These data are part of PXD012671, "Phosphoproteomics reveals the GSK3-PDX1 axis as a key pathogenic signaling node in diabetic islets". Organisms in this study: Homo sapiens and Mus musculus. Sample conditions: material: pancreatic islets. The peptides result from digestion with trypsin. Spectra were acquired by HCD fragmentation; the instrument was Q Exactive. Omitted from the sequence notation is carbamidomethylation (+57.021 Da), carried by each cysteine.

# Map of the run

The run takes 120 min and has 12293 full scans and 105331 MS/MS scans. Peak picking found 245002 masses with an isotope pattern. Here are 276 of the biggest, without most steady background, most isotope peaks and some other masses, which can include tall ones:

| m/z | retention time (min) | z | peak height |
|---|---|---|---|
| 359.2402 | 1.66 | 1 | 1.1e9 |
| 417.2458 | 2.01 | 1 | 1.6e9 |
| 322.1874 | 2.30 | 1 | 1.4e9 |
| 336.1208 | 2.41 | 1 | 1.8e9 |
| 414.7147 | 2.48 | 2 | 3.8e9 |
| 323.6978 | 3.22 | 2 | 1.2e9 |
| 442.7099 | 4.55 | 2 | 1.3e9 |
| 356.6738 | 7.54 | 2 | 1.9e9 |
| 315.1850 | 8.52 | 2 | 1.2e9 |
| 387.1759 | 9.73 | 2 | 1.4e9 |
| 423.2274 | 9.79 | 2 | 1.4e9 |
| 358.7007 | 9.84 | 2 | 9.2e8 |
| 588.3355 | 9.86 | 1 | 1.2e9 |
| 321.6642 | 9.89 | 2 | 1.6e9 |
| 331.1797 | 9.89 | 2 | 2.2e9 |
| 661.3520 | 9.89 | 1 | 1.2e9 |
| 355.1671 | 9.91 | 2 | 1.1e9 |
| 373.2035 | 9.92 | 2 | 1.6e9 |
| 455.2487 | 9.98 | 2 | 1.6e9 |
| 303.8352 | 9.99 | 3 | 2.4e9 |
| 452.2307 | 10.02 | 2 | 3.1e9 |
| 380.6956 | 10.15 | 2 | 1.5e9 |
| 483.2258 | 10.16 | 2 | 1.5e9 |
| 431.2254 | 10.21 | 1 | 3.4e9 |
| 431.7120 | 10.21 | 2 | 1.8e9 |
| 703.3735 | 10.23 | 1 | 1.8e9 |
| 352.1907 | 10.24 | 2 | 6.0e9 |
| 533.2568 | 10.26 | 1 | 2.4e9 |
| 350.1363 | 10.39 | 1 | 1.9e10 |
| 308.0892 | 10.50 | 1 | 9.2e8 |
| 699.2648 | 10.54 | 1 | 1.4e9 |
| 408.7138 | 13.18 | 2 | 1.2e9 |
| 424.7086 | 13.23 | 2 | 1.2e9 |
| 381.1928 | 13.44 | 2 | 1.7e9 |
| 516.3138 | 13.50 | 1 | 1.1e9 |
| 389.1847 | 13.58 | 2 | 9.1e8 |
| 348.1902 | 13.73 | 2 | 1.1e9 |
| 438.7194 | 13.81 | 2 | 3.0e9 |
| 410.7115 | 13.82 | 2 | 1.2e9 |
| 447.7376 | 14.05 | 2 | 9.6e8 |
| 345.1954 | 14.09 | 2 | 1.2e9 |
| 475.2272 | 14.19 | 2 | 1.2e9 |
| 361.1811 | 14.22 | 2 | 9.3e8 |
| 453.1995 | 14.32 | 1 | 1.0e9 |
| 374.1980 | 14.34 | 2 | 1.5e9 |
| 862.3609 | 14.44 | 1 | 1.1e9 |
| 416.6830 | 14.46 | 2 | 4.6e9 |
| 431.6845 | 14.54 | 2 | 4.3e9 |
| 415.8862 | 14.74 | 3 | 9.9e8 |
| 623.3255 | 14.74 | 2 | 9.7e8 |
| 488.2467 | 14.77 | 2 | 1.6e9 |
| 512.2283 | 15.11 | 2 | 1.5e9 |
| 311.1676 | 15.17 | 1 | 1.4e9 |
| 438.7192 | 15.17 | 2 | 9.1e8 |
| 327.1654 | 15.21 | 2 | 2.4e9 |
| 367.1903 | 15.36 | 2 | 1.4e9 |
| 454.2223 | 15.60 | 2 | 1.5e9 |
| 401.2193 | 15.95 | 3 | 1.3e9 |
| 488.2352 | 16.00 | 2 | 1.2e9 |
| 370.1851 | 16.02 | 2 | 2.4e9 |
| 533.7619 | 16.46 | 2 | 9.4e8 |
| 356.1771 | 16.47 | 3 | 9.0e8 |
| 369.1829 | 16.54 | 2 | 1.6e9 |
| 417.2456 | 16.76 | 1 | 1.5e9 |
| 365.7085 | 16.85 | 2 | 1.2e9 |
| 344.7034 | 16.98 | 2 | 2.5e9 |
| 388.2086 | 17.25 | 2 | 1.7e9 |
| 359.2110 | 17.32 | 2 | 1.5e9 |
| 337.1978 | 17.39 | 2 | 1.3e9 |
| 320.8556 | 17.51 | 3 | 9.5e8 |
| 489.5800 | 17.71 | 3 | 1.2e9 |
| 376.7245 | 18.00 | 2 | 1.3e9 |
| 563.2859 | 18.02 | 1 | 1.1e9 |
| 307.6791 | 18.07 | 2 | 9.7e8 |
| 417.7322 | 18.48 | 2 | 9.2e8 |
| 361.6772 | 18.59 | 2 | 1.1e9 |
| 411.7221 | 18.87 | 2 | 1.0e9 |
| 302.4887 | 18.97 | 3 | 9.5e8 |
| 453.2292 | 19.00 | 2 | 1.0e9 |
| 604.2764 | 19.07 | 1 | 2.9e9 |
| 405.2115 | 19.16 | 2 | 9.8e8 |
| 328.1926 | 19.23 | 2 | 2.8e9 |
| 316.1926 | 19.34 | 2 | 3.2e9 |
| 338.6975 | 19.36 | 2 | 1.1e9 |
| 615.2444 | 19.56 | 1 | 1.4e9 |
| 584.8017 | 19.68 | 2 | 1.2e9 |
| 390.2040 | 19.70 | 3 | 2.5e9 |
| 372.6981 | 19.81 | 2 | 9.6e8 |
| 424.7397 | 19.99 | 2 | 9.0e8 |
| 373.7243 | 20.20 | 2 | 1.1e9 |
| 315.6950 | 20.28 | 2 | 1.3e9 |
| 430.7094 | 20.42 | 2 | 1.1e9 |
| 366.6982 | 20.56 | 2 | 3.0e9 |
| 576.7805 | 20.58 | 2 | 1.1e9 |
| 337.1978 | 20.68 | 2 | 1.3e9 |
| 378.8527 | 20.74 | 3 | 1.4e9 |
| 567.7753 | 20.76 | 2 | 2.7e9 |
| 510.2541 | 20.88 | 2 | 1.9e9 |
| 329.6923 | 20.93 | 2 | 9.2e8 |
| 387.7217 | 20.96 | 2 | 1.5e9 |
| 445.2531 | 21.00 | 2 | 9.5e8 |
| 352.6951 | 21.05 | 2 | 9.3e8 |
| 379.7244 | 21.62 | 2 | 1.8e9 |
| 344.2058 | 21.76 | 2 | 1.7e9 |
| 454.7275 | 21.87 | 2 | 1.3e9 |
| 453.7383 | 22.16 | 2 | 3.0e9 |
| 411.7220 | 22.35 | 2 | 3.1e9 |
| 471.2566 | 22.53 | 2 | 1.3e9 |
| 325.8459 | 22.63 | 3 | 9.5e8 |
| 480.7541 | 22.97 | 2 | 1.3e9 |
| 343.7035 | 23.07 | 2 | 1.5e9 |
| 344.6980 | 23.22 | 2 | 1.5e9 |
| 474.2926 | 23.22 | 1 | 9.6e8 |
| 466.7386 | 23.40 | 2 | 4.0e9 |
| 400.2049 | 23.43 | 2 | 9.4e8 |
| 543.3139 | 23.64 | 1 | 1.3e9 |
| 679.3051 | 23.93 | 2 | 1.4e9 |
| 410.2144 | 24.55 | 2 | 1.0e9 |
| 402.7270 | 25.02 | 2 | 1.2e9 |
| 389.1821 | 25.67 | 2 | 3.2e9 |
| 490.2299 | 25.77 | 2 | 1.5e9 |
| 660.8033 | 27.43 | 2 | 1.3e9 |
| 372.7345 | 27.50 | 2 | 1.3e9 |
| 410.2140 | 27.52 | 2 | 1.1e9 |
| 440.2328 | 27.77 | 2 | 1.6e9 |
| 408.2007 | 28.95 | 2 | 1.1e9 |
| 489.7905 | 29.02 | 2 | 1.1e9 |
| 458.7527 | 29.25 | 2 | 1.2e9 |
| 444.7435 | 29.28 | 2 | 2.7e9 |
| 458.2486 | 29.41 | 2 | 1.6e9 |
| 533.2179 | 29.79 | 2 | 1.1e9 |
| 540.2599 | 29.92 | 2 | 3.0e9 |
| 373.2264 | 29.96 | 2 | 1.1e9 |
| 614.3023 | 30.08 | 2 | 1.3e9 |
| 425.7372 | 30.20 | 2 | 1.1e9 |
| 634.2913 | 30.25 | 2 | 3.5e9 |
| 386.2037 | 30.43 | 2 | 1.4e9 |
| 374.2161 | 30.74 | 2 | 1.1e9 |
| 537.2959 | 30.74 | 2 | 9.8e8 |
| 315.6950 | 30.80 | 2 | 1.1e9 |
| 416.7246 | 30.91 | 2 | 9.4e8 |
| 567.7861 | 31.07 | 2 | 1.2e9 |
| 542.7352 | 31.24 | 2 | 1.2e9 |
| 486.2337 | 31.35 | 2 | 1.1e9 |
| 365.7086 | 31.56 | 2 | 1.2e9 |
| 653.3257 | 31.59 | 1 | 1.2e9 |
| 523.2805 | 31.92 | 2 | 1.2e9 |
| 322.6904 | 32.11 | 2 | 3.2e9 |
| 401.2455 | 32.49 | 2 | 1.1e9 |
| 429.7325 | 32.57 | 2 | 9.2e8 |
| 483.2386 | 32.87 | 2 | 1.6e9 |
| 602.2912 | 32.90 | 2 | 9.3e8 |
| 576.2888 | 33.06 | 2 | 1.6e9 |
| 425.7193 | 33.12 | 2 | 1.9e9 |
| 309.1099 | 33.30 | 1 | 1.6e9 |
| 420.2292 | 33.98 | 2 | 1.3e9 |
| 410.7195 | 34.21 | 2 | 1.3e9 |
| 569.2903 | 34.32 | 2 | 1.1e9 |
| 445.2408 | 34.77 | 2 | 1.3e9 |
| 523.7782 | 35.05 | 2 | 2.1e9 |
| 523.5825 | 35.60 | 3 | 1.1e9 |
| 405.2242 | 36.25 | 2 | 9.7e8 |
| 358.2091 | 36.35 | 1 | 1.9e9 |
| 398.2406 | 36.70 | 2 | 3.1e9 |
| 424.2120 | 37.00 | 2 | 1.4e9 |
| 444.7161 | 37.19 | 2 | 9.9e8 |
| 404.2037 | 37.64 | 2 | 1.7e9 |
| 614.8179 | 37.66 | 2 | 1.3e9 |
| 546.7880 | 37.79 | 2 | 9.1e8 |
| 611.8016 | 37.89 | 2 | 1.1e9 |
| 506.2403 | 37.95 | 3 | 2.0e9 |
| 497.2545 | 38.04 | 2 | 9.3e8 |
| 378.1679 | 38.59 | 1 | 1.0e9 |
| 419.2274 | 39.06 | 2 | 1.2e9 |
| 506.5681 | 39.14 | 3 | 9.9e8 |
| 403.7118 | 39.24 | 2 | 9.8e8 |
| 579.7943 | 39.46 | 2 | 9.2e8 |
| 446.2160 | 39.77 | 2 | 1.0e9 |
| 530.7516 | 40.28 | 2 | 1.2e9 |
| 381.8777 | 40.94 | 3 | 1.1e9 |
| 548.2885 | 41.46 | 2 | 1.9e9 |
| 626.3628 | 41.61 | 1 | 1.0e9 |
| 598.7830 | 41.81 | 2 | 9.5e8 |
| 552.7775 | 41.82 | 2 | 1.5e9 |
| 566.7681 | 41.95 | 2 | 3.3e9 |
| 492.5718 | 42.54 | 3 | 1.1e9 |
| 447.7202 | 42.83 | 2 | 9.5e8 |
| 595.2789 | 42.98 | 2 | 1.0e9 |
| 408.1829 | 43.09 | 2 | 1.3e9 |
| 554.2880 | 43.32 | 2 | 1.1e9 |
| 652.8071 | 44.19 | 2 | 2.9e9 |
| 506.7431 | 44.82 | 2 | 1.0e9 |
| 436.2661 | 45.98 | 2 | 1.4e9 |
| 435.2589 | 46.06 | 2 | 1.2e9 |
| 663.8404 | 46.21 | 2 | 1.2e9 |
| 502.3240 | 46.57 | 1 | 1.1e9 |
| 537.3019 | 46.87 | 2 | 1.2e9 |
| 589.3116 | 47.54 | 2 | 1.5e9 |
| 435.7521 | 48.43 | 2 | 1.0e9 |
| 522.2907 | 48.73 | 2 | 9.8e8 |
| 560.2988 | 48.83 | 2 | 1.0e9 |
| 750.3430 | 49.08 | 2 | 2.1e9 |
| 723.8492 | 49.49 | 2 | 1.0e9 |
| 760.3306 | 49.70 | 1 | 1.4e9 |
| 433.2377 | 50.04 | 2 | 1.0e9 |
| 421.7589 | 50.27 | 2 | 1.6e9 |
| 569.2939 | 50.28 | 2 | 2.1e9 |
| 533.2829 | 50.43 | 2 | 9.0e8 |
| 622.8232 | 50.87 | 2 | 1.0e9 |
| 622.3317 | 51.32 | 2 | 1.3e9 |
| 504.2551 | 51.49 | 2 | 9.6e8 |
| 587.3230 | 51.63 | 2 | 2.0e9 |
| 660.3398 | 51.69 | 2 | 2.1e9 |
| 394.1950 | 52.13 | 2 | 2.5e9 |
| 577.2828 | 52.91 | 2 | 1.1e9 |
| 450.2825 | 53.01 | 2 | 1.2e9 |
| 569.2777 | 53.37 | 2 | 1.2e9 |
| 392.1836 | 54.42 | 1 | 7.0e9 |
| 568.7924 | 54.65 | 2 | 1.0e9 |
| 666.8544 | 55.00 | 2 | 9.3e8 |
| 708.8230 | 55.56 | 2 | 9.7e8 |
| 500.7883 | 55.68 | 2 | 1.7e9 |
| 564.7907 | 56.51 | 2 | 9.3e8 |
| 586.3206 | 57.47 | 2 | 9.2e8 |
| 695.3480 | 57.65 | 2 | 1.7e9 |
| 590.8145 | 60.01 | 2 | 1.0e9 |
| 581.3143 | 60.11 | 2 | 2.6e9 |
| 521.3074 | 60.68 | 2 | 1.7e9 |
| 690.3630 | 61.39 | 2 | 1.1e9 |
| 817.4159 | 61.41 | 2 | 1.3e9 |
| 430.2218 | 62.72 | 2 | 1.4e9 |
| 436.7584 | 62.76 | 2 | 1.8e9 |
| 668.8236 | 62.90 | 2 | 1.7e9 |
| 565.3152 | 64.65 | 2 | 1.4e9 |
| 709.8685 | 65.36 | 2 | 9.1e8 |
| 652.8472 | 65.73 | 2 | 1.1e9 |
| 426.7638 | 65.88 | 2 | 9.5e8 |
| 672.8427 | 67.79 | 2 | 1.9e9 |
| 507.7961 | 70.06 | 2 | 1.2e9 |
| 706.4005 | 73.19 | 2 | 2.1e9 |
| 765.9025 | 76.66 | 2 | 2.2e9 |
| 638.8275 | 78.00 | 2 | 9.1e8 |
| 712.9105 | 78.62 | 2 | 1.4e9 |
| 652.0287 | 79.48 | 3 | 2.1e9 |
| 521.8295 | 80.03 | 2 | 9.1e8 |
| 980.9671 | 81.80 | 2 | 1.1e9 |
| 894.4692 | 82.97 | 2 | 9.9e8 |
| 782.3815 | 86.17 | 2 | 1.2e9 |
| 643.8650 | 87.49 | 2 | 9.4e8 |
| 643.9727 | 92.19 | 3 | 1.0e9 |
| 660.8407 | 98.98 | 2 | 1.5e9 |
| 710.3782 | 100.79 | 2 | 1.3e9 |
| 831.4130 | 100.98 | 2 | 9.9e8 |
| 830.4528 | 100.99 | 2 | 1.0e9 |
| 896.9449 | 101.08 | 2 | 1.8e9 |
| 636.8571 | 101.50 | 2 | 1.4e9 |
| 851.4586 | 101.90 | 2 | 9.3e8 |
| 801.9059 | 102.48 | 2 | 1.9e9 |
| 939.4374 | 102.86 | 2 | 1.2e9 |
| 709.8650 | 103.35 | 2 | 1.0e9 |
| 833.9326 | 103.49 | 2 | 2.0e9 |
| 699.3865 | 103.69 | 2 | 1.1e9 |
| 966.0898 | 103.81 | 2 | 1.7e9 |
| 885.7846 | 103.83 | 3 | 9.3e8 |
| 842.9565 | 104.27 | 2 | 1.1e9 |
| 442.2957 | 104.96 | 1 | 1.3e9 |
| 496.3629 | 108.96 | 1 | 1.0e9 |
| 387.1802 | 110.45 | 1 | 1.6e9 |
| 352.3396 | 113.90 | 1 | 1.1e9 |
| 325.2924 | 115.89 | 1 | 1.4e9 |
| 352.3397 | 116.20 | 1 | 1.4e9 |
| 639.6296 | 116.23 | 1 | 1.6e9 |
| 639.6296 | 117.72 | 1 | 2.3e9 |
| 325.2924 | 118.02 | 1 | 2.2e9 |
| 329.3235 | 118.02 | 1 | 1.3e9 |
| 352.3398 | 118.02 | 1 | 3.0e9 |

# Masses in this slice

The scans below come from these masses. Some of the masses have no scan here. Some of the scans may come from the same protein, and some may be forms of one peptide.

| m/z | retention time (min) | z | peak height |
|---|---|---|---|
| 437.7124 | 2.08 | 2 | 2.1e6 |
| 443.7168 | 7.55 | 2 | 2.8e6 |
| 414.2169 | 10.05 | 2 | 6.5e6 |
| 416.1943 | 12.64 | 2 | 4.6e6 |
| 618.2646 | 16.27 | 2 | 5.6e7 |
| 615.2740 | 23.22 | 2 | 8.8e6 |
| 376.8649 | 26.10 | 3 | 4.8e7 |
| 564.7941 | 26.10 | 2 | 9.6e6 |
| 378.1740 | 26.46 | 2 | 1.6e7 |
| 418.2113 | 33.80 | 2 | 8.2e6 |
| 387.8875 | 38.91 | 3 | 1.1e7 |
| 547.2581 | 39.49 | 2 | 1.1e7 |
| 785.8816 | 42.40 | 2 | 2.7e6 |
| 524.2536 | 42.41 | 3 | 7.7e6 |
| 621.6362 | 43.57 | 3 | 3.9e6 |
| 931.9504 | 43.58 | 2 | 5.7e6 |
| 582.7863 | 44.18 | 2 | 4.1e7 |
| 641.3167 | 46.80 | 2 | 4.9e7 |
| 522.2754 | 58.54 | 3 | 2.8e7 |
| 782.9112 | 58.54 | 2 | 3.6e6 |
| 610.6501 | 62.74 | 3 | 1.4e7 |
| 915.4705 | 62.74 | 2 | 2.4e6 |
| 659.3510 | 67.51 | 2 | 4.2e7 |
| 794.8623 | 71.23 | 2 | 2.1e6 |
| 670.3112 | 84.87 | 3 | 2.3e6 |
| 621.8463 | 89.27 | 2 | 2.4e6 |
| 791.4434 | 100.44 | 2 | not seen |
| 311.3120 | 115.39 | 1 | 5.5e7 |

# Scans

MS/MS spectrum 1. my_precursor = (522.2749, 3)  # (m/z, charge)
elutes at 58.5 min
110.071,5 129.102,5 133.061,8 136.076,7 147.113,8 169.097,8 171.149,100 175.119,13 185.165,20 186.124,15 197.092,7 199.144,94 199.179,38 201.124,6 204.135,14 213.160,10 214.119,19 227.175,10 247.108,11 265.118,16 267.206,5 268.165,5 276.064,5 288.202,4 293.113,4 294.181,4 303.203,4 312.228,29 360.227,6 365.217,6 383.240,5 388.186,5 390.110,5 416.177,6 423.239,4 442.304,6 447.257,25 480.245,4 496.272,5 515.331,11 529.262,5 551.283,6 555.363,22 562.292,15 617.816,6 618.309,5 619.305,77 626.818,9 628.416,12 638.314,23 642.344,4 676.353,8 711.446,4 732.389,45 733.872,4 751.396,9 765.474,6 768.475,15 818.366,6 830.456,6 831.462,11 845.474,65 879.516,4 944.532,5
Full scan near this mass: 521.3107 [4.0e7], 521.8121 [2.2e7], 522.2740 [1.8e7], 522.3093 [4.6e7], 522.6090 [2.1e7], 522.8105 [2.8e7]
Sequence: VNVEDENHINIIR
Certainty: 99%
Also possible: nothing close
Ions assigned: 175.119 = y1; 288.202 = y2; 515.331 = y4; 628.416 = y5; 765.474 = y6; 383.240 = y6++; 879.516 = y7; 562.292 = y9++; 626.818 = y10++; 676.353 = y11++; 214.119 = b2; 496.272 = y8-NH3++; 617.816 = y10-H2O++; 618.309 = y10-NH3++; 197.092 = b2-NH3; 186.124 = a2; 110.071 = immonium H
Likely co-fragmented peptide: EYLSADAFK, 2+, precursor 522.26. Ions: 147.113 = y1; 293.113 = b2; 294.181 = y2; 365.217 = y3; 480.245 = y4; 551.283 = y5; 638.314 = y6; 751.396 = y7

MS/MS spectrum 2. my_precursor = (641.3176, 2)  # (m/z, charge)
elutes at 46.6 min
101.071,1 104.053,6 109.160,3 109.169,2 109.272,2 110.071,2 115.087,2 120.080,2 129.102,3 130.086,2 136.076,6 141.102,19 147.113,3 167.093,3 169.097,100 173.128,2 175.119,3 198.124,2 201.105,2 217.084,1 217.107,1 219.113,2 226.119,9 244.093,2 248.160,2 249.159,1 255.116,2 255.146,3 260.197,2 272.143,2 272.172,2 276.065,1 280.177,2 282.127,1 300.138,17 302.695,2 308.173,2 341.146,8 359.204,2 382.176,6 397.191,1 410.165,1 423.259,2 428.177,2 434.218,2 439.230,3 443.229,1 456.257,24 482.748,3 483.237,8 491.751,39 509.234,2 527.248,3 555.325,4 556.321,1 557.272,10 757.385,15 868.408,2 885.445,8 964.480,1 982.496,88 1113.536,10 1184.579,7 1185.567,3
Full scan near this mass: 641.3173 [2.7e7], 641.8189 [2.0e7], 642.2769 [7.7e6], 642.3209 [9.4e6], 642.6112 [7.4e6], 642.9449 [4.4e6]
Sequence: unidentified

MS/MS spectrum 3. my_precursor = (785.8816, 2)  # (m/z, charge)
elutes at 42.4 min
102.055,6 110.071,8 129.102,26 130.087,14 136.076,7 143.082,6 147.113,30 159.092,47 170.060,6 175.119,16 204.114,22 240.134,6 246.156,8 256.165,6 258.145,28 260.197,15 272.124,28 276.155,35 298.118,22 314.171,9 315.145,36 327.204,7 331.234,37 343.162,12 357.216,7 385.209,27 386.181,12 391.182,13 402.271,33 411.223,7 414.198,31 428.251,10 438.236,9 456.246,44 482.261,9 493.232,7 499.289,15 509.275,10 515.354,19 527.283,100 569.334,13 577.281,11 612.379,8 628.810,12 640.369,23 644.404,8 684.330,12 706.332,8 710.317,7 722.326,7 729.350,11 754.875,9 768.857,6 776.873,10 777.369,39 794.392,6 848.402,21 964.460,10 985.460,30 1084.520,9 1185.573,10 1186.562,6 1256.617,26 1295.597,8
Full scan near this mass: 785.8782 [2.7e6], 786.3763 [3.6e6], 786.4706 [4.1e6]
Sequence: WQATVHAAESVDEK
Certainty: 99%
Also possible: nothing close
Ions assigned: 147.113 = y1; 276.155 = y2; 391.182 = y3; 577.281 = y5; 706.332 = y6; 777.369 = y7; 848.402 = y8; 985.460 = y9; 493.232 = y9++; 1084.520 = y10; 1185.573 = y11; 1256.617 = y12; 628.810 = y12++; 315.145 = b2; 386.181 = b3; 794.392 = b7; 1295.597 = b12; 129.102 = y1-H2O; 130.087 = y1-NH3; 258.145 = y2-H2O; 684.330 = y13-NH3++; 298.118 = b2-NH3; 776.873 = prec-H2O++; 143.082 = int. AA; 272.124 = int. AAE; 102.055 = immonium E; 110.071 = immonium H; 159.092 = immonium W

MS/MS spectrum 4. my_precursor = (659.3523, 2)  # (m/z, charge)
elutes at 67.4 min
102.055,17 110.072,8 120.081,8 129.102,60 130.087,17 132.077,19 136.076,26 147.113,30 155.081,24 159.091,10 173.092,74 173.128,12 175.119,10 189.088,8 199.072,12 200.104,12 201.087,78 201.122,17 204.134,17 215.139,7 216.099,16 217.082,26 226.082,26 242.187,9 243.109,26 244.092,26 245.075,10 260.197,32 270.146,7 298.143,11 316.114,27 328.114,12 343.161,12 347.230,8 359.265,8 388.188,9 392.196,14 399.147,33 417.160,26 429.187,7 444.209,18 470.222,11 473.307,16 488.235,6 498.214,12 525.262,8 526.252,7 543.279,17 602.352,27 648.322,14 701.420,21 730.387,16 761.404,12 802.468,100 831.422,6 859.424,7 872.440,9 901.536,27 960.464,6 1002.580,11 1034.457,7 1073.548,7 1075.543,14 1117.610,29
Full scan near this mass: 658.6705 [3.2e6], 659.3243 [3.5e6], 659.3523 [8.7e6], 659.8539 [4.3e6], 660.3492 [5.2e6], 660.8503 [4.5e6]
Sequence: AEDTVTVENVLK
Certainty: 99%
Also possible: nothing close
Ions assigned: 147.113 = y1; 260.197 = y2; 359.265 = y3; 473.307 = y4; 602.352 = y5; 701.420 = y6; 802.468 = y7; 901.536 = y8; 1002.580 = y9; 1117.610 = y10; 201.087 = b2; 316.114 = b3; 417.160 = b4; 129.102 = y1-H2O; 130.087 = y1-NH3; 242.187 = y2-H2O; 399.147 = b4-H2O; 498.214 = b5-H2O; 173.092 = a2; 173.128 = int. TV-CO; 189.088 = int. DT-CO; 199.072 = int. DT-H2O; 201.122 = int. TV; 216.099 = int. EN-CO; 217.082 = int. DT; 226.082 = int. EN-H2O; 244.092 = int. EN; 245.075 = int. ED; 343.161 = int. VEN; 444.209 = int. TVEN; 102.055 = immonium E

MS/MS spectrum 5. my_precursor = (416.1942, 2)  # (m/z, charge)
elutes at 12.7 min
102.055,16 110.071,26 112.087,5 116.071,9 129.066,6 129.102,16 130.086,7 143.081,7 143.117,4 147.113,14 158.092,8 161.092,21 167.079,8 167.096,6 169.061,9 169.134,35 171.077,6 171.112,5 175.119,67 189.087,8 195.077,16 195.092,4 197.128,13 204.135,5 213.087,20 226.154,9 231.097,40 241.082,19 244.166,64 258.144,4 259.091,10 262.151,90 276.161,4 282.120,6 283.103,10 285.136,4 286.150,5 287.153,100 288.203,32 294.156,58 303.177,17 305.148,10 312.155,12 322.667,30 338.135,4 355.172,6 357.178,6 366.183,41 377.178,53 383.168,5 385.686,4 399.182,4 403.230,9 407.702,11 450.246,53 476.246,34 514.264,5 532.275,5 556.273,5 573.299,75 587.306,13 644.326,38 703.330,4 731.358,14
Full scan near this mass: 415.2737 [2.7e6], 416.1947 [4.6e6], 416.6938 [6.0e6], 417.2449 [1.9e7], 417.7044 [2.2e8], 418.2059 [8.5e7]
Sequence: EEPVDSR
Certainty: 98%
Also possible: nothing close
Ions assigned: 175.119 = y1; 262.151 = y2; 377.178 = y3; 476.246 = y4; 573.299 = y5; 287.153 = y5++; 259.091 = b2; 158.092 = y1-NH3; 556.273 = y5-NH3; 241.082 = b2-H2O; 338.135 = b3-H2O; 102.055 = a1; 231.097 = a2; 169.134 = int. PV-CO; 197.128 = int. PV; 312.155 = int. PVD; 112.087 = immonium R-NH3

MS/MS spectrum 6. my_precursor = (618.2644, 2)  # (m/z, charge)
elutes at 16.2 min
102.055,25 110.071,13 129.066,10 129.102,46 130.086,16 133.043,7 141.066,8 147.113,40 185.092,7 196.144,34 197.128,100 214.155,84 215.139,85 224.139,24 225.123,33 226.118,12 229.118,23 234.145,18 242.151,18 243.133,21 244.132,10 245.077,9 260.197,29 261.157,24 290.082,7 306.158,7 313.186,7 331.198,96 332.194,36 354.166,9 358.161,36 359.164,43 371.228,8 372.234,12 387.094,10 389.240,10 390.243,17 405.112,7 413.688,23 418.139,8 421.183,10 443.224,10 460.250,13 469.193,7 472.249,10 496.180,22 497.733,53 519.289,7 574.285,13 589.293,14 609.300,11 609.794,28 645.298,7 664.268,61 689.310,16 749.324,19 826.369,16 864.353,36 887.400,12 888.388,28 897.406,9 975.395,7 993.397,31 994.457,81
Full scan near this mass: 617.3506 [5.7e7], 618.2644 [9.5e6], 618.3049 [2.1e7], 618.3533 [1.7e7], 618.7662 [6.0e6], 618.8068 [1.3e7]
Sequence: ELEDCEQANK
Certainty: 99%
Also possible: nothing close
Ions assigned: 147.113 = y1; 261.157 = y2; 332.194 = y3; 460.250 = y4; 589.293 = y5; 749.324 = y6; 864.353 = y7; 993.397 = y8; 243.133 = b2; 129.102 = y1-H2O; 130.086 = y1-NH3; 244.132 = y2-NH3; 443.224 = y4-NH3; 975.395 = y8-H2O; 225.123 = b2-H2O; 354.166 = b3-H2O; 469.193 = b4-H2O; 102.055 = a1; 215.139 = a2; 358.161 = int. LED; 418.139 = int. CEQ; 133.043 = immonium C(cam)
Likely co-fragmented peptide: QLPAHDQDPSK, 2+, precursor 618.31. Ions: 234.145 = y2; 242.151 = b2; 331.198 = y3; 574.285 = y5; 689.310 = y6; 826.369 = y7; 897.406 = y8; 994.457 = y9

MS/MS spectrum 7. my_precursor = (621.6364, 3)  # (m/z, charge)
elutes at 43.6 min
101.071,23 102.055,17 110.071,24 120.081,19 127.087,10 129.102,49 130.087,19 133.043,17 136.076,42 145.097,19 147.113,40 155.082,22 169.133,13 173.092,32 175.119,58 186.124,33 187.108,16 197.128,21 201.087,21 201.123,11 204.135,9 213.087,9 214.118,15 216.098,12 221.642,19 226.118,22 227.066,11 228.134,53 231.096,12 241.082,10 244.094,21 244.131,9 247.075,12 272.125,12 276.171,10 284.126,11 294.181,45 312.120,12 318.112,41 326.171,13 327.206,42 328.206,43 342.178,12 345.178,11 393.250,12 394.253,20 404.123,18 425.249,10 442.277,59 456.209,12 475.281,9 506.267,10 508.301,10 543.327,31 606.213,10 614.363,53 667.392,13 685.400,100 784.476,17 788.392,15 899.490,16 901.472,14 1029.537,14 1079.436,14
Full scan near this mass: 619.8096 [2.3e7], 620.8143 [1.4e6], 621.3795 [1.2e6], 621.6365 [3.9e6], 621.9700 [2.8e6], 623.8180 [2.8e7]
Sequence: ATATETTCQDVAATPVAR
Certainty: 99%
Also possible: nothing close
Ions assigned: 175.119 = y1; 442.277 = y4; 221.642 = y4++; 543.327 = y5; 614.363 = y6; 685.400 = y7; 784.476 = y8; 899.490 = y9; 173.092 = b2; 244.131 = b3; 345.178 = b4; 1079.436 = b10; 425.249 = y4-NH3; 667.392 = y7-H2O; 155.082 = b2-H2O; 226.118 = b3-H2O; 456.209 = b5-H2O; 145.097 = a2; 404.123 = int. CQD; 101.071 = immonium Q; 102.055 = immonium E; 133.043 = immonium C(cam)

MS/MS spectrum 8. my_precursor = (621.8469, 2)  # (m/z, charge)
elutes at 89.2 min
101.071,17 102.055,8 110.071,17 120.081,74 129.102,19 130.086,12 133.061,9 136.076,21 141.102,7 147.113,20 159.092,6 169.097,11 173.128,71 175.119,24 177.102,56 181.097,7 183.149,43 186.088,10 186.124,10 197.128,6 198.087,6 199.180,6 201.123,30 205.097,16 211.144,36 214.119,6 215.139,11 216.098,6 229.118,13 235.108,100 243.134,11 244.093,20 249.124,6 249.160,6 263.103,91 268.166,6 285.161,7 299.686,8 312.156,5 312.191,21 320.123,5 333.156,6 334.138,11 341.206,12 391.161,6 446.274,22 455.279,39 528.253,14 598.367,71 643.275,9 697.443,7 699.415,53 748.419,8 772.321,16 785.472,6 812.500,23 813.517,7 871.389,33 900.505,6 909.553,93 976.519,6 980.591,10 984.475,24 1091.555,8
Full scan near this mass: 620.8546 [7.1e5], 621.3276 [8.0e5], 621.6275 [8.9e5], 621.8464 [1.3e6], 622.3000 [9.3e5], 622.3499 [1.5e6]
Sequence: DFAPLTPNIVR
Certainty: 99%
Also possible: nothing close
Ions assigned: 175.119 = y1; 598.367 = y5; 299.686 = y5++; 699.415 = y6; 812.500 = y7; 909.553 = y8; 455.279 = y8++; 980.591 = y9; 263.103 = b2; 334.138 = b3; 341.206 = y6-H2O++; 446.274 = y8-H2O++; 235.108 = a2; 141.102 = int. AP-CO; 169.097 = int. AP; 183.149 = int. PL-CO; 197.128 = int. LT-H2O; 211.144 = int. PL; 215.139 = int. LT; 312.191 = int. PLT; 120.081 = immonium F

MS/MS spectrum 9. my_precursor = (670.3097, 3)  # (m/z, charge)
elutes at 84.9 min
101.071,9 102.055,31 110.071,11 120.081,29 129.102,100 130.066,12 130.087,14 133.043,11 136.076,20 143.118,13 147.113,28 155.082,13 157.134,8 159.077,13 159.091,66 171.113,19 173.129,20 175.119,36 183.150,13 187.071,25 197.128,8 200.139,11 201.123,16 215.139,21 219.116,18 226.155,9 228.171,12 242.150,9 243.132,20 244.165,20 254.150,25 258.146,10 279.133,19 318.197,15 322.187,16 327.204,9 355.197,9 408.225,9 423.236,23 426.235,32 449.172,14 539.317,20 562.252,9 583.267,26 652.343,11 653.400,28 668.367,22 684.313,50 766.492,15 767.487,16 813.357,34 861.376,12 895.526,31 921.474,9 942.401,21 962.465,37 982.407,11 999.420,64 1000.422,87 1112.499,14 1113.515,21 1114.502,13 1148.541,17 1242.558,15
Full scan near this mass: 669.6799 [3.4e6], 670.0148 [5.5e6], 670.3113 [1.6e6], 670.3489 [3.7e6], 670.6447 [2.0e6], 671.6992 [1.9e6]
Sequence: M(+15.99)VSDINNAWGCLEQVEK
Certainty: 90%
Also possible: nothing close
Ions assigned: 147.113 = y1; 962.465 = y8; 1148.541 = y9; 449.172 = b4; 562.252 = b5; 861.376 = b8; 129.102 = y1-H2O; 130.087 = y1-NH3; 258.146 = y2-H2O; 130.066 = y2-NH3++; 219.116 = a2; 101.071 = immonium Q; 102.055 = immonium E; 133.043 = immonium C(cam); 159.091 = immonium W
Likely co-fragmented peptide: KVPGVTAIELGEETCTFR, 3+, precursor 669.68. Ions: 175.119 = y1; 228.171 = b2; 322.187 = y2; 423.236 = y3; 583.267 = y4; 653.400 = b7; 684.313 = y5; 813.357 = y6; 895.526 = b9; 942.401 = y7; 999.420 = y8; 1112.499 = y9

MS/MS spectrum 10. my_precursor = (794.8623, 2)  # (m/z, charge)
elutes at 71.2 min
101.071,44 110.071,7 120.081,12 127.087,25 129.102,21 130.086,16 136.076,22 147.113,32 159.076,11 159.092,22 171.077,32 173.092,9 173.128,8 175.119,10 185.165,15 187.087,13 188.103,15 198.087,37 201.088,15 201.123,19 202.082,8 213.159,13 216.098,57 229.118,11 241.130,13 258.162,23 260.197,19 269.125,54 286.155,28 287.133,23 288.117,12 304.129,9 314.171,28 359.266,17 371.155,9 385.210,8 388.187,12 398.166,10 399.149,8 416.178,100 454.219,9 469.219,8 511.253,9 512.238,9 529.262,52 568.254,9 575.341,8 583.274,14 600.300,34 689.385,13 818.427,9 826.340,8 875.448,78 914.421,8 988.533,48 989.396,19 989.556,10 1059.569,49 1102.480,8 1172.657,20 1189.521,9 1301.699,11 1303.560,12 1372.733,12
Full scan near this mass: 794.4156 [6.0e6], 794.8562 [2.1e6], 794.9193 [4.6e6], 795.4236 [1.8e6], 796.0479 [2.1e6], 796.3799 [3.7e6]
Sequence: VWNSIYEENCFK
Certainty: 98%
Also possible: nothing close
Ions assigned: 147.113 = y1; 568.254 = y4; 826.340 = y6; 989.396 = y7; 1102.480 = y8; 1189.521 = y9; 1303.560 = y10; 286.155 = b2; 129.102 = y1-H2O; 130.086 = y1-NH3; 469.219 = b4-H2O; 258.162 = a2; 120.081 = immonium F; 136.076 = immonium Y; 159.092 = immonium W

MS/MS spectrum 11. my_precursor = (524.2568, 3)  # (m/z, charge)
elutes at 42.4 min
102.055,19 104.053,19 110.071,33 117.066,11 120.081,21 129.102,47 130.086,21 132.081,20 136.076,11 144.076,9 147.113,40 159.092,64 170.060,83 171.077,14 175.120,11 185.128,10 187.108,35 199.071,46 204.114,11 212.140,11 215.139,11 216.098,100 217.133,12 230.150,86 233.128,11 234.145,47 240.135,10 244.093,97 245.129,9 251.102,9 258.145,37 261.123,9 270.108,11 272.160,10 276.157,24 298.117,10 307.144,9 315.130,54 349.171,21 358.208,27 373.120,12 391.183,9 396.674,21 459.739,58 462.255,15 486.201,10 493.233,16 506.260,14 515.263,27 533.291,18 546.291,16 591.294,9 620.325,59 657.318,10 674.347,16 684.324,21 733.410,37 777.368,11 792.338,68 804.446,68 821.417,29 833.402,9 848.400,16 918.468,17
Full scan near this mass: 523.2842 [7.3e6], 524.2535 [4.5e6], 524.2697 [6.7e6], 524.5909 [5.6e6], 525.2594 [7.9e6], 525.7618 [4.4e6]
Same neutral mass as scan 3, in a different charge state and at about the same time. Shared peaks include that scan's y1, y2, y3, y7, y8 and y9++.
Sequence: WQATVHAAESVDEK
Certainty: 90%
Also possible: nothing close
Ions assigned: 147.113 = y1; 276.157 = y2; 391.183 = y3; 777.368 = y7; 848.400 = y8; 493.233 = y9++; 129.102 = y1-H2O; 130.086 = y1-NH3; 258.145 = y2-H2O; 684.324 = y13-NH3++; 298.117 = b2-NH3; 102.055 = immonium E; 110.071 = immonium H; 159.092 = immonium W

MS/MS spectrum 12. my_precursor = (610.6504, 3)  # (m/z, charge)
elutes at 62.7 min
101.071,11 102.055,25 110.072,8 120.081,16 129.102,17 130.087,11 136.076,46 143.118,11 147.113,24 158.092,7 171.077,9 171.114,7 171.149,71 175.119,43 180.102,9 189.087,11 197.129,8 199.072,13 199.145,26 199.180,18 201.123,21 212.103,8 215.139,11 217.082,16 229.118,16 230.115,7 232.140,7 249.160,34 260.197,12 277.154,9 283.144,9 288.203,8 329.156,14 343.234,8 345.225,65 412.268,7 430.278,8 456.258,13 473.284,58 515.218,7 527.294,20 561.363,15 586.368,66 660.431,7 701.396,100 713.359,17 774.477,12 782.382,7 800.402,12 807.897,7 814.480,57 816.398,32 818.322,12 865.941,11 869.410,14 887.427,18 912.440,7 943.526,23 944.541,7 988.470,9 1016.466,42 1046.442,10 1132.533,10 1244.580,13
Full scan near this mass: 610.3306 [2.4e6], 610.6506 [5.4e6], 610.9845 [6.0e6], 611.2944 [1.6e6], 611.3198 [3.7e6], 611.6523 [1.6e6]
Sequence: VVGRN(+0.98)GESSELDLQGIR
Certainty: 98%
Also possible: nothing close
Ions assigned: 175.119 = y1; 288.203 = y2; 345.225 = y3; 473.284 = y4; 586.368 = y5; 701.396 = y6; 814.480 = y7; 943.526 = y8; 816.398 = y15++; 865.941 = y16++; 199.145 = b2; 412.268 = b4; 527.294 = b5; 713.359 = b7; 887.427 = b9; 1016.466 = b10; 1244.580 = b12; 158.092 = y1-NH3; 456.258 = y4-NH3; 807.897 = y15-NH3++; 782.382 = b8-H2O; 869.410 = b9-H2O; 171.149 = a2; 988.470 = a10; 143.118 = int. GI-CO; 171.114 = int. GI; 189.087 = int. ES-CO; 199.072 = int. ES-H2O; 201.123 = int. LD-CO; 217.082 = int. ES; 229.118 = int. LD; 329.156 = int. GRN(+0.98); 101.071 = immonium Q; 102.055 = immonium E

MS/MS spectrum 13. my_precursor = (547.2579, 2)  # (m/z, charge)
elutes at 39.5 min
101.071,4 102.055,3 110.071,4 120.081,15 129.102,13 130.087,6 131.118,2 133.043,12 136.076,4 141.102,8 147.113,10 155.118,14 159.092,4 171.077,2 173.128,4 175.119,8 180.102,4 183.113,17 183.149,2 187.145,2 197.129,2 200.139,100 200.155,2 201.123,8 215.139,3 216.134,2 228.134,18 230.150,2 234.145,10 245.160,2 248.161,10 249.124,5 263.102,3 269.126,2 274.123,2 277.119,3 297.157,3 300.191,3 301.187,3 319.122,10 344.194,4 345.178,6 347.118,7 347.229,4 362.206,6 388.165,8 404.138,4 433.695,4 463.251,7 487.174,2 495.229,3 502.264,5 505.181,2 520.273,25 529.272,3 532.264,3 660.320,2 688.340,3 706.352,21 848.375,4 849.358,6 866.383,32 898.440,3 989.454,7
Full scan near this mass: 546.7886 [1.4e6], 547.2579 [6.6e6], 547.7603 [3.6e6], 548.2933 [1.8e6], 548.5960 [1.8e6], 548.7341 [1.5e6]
Sequence: NICWGTQSK
Certainty: 99%
Also possible: nothing close
Ions assigned: 147.113 = y1; 234.145 = y2; 362.206 = y3; 463.251 = y4; 520.273 = y5; 706.352 = y6; 866.383 = y7; 433.695 = y7++; 228.134 = b2; 388.165 = b3; 129.102 = y1-H2O; 130.087 = y1-NH3; 216.134 = y2-H2O; 344.194 = y3-H2O; 345.178 = y3-NH3; 502.264 = y5-H2O; 688.340 = y6-H2O; 848.375 = y7-H2O; 849.358 = y7-NH3; 200.139 = a2; 274.123 = int. IC; 319.122 = int. CW-CO; 347.118 = int. CW; 404.138 = int. CWG; 101.071 = immonium Q; 133.043 = immonium C(cam); 159.092 = immonium W

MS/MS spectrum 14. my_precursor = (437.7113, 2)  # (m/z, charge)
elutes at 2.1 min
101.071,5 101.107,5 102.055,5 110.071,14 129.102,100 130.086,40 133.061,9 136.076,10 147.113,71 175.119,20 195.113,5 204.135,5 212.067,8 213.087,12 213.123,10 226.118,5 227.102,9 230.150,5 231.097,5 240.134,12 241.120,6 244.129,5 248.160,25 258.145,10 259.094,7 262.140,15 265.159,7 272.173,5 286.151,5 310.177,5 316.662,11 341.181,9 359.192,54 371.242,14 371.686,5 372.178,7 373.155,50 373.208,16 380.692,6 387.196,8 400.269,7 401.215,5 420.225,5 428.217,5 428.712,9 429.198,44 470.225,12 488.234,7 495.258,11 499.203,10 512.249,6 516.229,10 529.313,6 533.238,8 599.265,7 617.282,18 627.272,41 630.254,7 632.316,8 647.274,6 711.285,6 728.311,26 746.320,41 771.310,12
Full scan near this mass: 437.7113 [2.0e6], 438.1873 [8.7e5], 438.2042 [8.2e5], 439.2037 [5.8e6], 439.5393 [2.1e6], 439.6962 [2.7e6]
Sequence: KEEEPDK
Certainty: 99%
Also possible: nothing close
Ions assigned: 147.113 = y1; 262.140 = y2; 359.192 = y3; 488.234 = y4; 617.282 = y5; 746.320 = y6; 258.145 = b2; 516.229 = b4; 728.311 = b6; 129.102 = y1-H2O; 130.086 = y1-NH3; 244.129 = y2-H2O; 341.181 = y3-H2O; 470.225 = y4-H2O; 599.265 = y5-H2O; 240.134 = b2-H2O; 241.120 = b2-NH3; 499.203 = b4-NH3; 711.285 = b6-NH3; 101.107 = a1; 230.150 = a2; 429.198 = prec-NH3++; 213.087 = int. PD; 227.102 = int. EP; 231.097 = int. EE-CO; 259.094 = int. EE; 102.055 = immonium E

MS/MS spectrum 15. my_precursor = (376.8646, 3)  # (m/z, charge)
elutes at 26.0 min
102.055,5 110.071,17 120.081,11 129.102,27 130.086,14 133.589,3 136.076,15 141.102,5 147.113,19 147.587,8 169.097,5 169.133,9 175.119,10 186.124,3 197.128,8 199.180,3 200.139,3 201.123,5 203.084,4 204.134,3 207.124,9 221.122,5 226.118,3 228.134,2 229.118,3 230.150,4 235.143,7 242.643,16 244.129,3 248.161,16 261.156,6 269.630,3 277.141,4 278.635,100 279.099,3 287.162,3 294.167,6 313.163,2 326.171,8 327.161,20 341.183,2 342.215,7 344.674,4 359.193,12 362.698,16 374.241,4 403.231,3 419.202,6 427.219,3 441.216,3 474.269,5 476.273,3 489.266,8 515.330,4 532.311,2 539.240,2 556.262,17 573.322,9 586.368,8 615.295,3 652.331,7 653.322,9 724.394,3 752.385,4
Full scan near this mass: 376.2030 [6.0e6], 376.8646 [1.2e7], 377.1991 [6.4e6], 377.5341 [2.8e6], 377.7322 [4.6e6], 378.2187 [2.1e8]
Sequence: HRFDPVETK
Certainty: 99%
Also possible: nothing close
Ions assigned: 147.113 = y1; 248.161 = y2; 476.273 = y4; 573.322 = y5; 287.162 = y5++; 294.167 = b2; 147.587 = b2++; 221.122 = b3++; 556.262 = b4; 278.635 = b4++; 653.322 = b5; 327.161 = b5++; 752.385 = b6; 441.216 = b7++; 129.102 = y1-H2O; 130.086 = y1-NH3; 230.150 = y2-H2O; 359.193 = y3-H2O; 277.141 = b2-NH3; 539.240 = b4-NH3; 269.630 = b4-H2O++; 724.394 = a6; 169.133 = int. PV-CO; 197.128 = int. PV; 201.123 = int. VE-CO; 229.118 = int. VE; 326.171 = int. PVE; 419.202 = int. RFD; 427.219 = int. PVET; 102.055 = immonium E; 110.071 = immonium H; 120.081 = immonium F

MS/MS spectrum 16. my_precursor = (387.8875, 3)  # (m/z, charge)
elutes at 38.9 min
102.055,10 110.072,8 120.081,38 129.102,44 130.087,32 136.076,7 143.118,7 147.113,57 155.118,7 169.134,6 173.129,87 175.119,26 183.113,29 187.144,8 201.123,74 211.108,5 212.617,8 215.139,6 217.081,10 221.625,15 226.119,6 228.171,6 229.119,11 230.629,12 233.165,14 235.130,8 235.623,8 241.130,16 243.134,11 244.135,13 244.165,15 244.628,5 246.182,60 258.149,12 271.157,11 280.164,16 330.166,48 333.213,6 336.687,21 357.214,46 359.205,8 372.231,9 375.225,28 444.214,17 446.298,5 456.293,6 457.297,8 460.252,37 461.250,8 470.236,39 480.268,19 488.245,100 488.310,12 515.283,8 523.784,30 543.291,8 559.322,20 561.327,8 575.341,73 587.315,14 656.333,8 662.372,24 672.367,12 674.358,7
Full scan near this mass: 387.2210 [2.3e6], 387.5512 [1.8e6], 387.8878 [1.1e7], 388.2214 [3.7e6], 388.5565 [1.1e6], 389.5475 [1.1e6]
Sequence: TRETVSIEVK
Certainty: 99%
Also possible: nothing close
Ions assigned: 147.113 = y1; 246.182 = y2; 375.225 = y3; 488.310 = y4; 575.341 = y5; 488.245 = b4; 244.628 = b4++; 587.315 = b5; 129.102 = y1-H2O; 130.087 = y1-NH3; 228.171 = y2-H2O; 357.214 = y3-H2O; 241.130 = b2-NH3; 470.236 = b4-H2O; 235.623 = b4-H2O++; 656.333 = b6-H2O; 359.205 = a3; 460.252 = a4; 559.322 = a5; 330.166 = int. ETV; 102.055 = immonium E

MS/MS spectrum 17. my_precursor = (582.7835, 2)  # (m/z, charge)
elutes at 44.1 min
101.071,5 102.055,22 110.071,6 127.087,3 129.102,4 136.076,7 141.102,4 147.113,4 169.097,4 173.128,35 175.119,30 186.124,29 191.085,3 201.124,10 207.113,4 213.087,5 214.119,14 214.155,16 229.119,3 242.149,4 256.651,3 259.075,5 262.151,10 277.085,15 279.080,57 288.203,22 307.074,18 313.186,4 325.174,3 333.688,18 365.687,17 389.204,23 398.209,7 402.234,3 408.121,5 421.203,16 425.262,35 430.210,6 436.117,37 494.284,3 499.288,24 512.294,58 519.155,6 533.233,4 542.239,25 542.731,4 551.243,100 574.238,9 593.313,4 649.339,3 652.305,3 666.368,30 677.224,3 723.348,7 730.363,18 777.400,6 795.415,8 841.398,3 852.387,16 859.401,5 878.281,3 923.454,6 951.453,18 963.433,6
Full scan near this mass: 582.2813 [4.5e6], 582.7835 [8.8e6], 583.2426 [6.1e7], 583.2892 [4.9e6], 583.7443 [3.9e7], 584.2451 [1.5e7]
Sequence: NVVEAQFDSR
Certainty: 90%
Also possible: nothing close
Ions assigned: 175.119 = y1; 262.151 = y2; 652.305 = y5; 723.348 = y6; 852.387 = y7; 951.453 = y8; 214.119 = b2; 313.186 = b3; 186.124 = a2; 101.071 = immonium Q; 102.055 = immonium E

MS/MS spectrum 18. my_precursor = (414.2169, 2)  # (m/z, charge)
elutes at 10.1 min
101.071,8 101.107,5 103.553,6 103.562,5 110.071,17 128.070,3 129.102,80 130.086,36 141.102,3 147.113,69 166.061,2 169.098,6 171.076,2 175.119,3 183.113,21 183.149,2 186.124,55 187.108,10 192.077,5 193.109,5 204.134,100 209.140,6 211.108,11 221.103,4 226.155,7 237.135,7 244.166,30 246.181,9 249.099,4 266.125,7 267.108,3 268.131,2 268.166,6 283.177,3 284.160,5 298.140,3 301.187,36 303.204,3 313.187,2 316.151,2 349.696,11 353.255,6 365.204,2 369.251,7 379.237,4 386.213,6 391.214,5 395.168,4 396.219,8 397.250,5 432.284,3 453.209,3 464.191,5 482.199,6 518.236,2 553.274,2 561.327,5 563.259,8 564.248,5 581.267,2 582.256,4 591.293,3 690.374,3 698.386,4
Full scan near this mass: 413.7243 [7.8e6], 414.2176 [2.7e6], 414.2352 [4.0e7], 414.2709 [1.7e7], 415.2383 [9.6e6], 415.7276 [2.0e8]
Sequence: HVEESVK
Certainty: 55%
Also possible: nothing close
Ions assigned: 147.113 = y1; 246.181 = y2; 591.293 = y5; 690.374 = y6; 237.135 = b2; 582.256 = b5; 129.102 = y1-H2O; 130.086 = y1-NH3; 564.248 = b5-H2O; 209.140 = a2; 298.140 = int. ESV-H2O; 316.151 = int. ESV; 101.107 = immonium K; 110.071 = immonium H

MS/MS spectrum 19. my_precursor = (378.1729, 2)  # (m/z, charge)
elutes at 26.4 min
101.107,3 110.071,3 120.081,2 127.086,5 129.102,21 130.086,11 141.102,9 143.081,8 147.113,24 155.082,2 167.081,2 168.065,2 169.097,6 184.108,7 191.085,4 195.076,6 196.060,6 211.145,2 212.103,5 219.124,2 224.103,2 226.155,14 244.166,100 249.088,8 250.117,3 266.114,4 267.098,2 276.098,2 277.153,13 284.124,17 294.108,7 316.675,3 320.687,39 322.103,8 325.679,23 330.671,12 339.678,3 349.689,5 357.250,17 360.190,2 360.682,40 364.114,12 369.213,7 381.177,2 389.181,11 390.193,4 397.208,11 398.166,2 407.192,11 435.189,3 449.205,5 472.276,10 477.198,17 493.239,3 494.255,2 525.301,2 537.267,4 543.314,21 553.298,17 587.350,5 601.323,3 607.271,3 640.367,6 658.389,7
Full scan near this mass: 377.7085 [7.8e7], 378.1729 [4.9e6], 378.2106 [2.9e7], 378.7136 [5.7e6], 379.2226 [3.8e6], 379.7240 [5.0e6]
Sequence: SMFAGDK
Certainty: 90%
Also possible: nothing close
Ions assigned: 147.113 = y1; 390.193 = y4; 537.267 = y5; 129.102 = y1-H2O; 130.086 = y1-NH3; 191.085 = a2; 101.107 = immonium K; 120.081 = immonium F

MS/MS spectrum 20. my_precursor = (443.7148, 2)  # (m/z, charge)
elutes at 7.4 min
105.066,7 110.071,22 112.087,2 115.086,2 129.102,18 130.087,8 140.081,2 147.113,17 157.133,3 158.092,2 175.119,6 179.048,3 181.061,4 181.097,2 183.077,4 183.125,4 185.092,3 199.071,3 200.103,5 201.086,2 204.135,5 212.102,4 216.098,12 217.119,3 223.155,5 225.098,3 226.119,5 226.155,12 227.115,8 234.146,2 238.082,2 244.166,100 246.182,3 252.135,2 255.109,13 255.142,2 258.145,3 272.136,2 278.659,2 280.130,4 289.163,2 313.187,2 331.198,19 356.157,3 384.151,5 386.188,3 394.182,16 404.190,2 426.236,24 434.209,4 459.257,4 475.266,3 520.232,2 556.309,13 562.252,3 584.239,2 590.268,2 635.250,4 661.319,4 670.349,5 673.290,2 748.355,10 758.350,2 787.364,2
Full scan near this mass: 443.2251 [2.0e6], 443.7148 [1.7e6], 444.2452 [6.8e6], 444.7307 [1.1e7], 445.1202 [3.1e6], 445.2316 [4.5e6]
Sequence: unknown

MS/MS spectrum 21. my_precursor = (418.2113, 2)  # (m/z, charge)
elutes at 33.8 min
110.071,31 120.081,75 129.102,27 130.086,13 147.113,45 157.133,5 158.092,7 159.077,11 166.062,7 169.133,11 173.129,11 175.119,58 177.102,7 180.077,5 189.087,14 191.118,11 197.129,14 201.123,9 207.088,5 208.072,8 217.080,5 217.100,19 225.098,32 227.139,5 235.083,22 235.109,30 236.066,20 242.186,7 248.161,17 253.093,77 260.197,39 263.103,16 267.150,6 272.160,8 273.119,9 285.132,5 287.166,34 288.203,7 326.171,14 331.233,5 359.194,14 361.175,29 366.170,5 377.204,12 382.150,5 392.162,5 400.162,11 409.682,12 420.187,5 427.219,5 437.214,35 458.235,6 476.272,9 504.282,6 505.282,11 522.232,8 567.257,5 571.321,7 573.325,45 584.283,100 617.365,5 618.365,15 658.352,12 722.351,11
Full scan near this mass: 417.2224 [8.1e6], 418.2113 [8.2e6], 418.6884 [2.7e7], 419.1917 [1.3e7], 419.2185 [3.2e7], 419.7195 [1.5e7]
Relative to scan 15, the neutral mass is about 293.16 Da lighter. Shared peaks include that scan's y1, y2, y4, y5 and y5++. Moved by the same mass: scan 15's b4 to 263.103 (b2 here).
Sequence: FDPVETK
Certainty: 90%
Also possible: nothing close
Ions assigned: 147.113 = y1; 248.161 = y2; 377.204 = y3; 476.272 = y4; 573.325 = y5; 287.166 = y5++; 263.103 = b2; 129.102 = y1-H2O; 130.086 = y1-NH3; 359.194 = y3-H2O; 235.109 = a2; 326.171 = int. PVE; 427.219 = int. PVET; 120.081 = immonium F

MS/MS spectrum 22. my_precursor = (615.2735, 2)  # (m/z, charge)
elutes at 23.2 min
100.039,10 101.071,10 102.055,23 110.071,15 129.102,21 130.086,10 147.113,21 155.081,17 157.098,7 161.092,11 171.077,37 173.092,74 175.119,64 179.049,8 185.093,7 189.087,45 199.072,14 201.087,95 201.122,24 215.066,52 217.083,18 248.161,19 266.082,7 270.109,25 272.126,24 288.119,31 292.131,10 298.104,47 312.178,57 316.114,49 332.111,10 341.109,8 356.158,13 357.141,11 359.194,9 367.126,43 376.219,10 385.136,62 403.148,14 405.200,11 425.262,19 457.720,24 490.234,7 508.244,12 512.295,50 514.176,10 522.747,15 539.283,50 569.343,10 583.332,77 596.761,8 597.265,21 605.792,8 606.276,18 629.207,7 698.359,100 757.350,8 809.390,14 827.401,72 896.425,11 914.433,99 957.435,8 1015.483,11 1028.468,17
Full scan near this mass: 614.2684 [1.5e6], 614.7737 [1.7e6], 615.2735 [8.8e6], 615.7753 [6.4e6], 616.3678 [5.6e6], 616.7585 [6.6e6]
Sequence: (+42.01)-GDTSEDASIHR
Certainty: 99%
Also possible: nothing close
Ions assigned: 175.119 = y1; 312.178 = y2; 425.262 = y3; 512.295 = y4; 583.332 = y5; 698.359 = y6; 827.401 = y7; 914.433 = y8; 457.720 = y8++; 1015.483 = y9; 508.244 = y9++; 100.039 = b1; 215.066 = b2; 316.114 = b3; 403.148 = b4; 809.390 = y7-H2O; 405.200 = y7-H2O++; 896.425 = y8-H2O; 298.104 = b3-H2O; 385.136 = b4-H2O; 514.176 = b5-H2O; 629.207 = b6-H2O; 288.119 = a3; 161.092 = int. TS-CO; 171.077 = int. TS-H2O; 189.087 = int. TS; 199.072 = int. DT-H2O; 201.122 = int. SI; 217.083 = int. DT; 332.111 = int. SED; 102.055 = immonium E; 110.071 = immonium H

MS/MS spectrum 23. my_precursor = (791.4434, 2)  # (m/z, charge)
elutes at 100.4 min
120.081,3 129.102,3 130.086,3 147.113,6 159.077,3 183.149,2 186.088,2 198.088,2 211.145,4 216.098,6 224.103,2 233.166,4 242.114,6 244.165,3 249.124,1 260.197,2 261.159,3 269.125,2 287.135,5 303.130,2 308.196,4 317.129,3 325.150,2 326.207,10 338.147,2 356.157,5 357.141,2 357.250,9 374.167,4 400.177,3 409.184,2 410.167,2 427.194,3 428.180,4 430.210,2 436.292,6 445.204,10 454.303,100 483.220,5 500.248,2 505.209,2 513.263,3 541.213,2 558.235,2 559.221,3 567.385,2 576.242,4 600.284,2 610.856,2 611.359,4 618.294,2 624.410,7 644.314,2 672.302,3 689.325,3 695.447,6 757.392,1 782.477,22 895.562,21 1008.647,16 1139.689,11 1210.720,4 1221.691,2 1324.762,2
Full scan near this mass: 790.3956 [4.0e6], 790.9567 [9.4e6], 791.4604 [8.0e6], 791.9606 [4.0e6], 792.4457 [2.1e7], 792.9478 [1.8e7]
Sequence: AST(-18.01)NAM(+15.99)LISAGLPPLK
Certainty: 75%
Also possible: AS(-18.01)TNAM(+15.99)LISAGLPPLK (confidence 15%)
These differ only in where the modification sits.
Ions assigned under the best match: 147.113 = y1; 260.197 = y2; 357.250 = y3; 454.303 = y4; 567.385 = y5; 624.410 = y6; 695.447 = y7; 782.477 = y8; 895.562 = y9; 1008.647 = y10; 159.077 = b2; 242.114 = b3; 356.157 = b4; 427.194 = b5; 129.102 = y1-H2O; 130.086 = y1-NH3; 436.292 = y4-H2O; 224.103 = b3-H2O; 338.147 = b4-H2O; 409.184 = b5-H2O; 410.167 = b5-NH3; 183.149 = int. LP-CO; 186.088 = int. NA; 198.088 = int. T(-18.01)N; 211.145 = int. LP; 216.098 = int. SAG; 269.125 = int. T(-18.01)NA; 308.196 = int. LPP

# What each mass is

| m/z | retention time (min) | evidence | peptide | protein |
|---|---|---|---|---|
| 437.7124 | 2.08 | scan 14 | KEEEPDK | DHX38 |
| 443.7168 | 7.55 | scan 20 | no label | - |
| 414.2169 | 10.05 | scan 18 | HVEESVK (uncertain) | - |
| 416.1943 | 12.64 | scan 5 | EEPVDSR | MECP2 |
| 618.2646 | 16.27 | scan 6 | ELEDCEQANK | ERO1B |
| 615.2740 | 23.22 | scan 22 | (+42.01)-GDTSEDASIHR | DHX38 |
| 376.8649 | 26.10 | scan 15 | HRFDPVETK | ERO1B |
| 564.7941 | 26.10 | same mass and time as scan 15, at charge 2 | HRFDPVETK | ERO1B |
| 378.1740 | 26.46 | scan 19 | SMFAGDK | ERO1B |
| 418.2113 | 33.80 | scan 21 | FDPVETK | ERO1B |
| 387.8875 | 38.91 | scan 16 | TRETVSIEVK | MECP2 |
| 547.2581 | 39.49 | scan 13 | NICWGTQSK | MRPS30 |
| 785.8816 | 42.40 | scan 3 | WQATVHAAESVDEK | MRPS30 |
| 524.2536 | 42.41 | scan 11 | WQATVHAAESVDEK | MRPS30 |
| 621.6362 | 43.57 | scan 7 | ATATETTCQDVAATPVAR | MRPS30 |
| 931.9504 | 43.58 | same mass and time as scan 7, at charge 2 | ATATETTCQDVAATPVAR | MRPS30 |
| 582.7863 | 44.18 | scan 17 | NVVEAQFDSR | CPB1 |
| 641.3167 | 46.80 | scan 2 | no label | - |
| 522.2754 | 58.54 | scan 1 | VNVEDENHINIIR | CPB1 |
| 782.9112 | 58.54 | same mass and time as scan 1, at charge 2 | VNVEDENHINIIR | CPB1 |
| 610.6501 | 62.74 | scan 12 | VVGRN(+0.98)GESSELDLQGIR | CNPY2 |
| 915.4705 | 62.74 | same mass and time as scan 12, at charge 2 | VVGRN(+0.98)GESSELDLQGIR | CNPY2 |
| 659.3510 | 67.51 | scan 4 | AEDTVTVENVLK | CPB1 |
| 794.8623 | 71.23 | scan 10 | VWNSIYEENCFK | ERO1B |
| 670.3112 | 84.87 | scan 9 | M(+15.99)VSDINNAWGCLEQVEK | ACTN1 |
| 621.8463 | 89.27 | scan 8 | DFAPLTPNIVR | VAC14 |
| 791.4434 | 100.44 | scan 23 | AST(-18.01)NAM(+15.99)LISAGLPPLK (site uncertain) | DHX15 |
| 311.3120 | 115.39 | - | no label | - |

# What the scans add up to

- Scans 1, 4 and 17: 3 peptides of Carboxypeptidase B (CPB1, P15086). These scans cover residues 30-42, 73-84 and 99-108 of its 417 residues.
- Scans 3, 7, 11 and 13: 3 peptides of Large ribosomal subunit protein mL65 (MRPS30, Q9NP92). These scans cover residues 26-43, 66-79 and 391-399 of its 439 residues.
- Scans 5 and 16: 2 peptides of Methyl-CpG-binding protein 2 (MECP2, P51608). These scans cover residues 308-317 and 472-478 of its 486 residues.
- Scans 6, 10, 15, 19 and 21: 5 peptides of ERO1-like protein beta (ERO1B, Q86YB8). These scans cover residues 126-135, 198-209, 285-293 and 361-367 of its 467 residues.
- Scans 14 and 22: 2 peptides of Pre-mRNA-splicing factor ATP-dependent RNA helicase PRP16 (DHX38, Q92620). These scans cover residues 2-12 and 483-489 of its 1227 residues.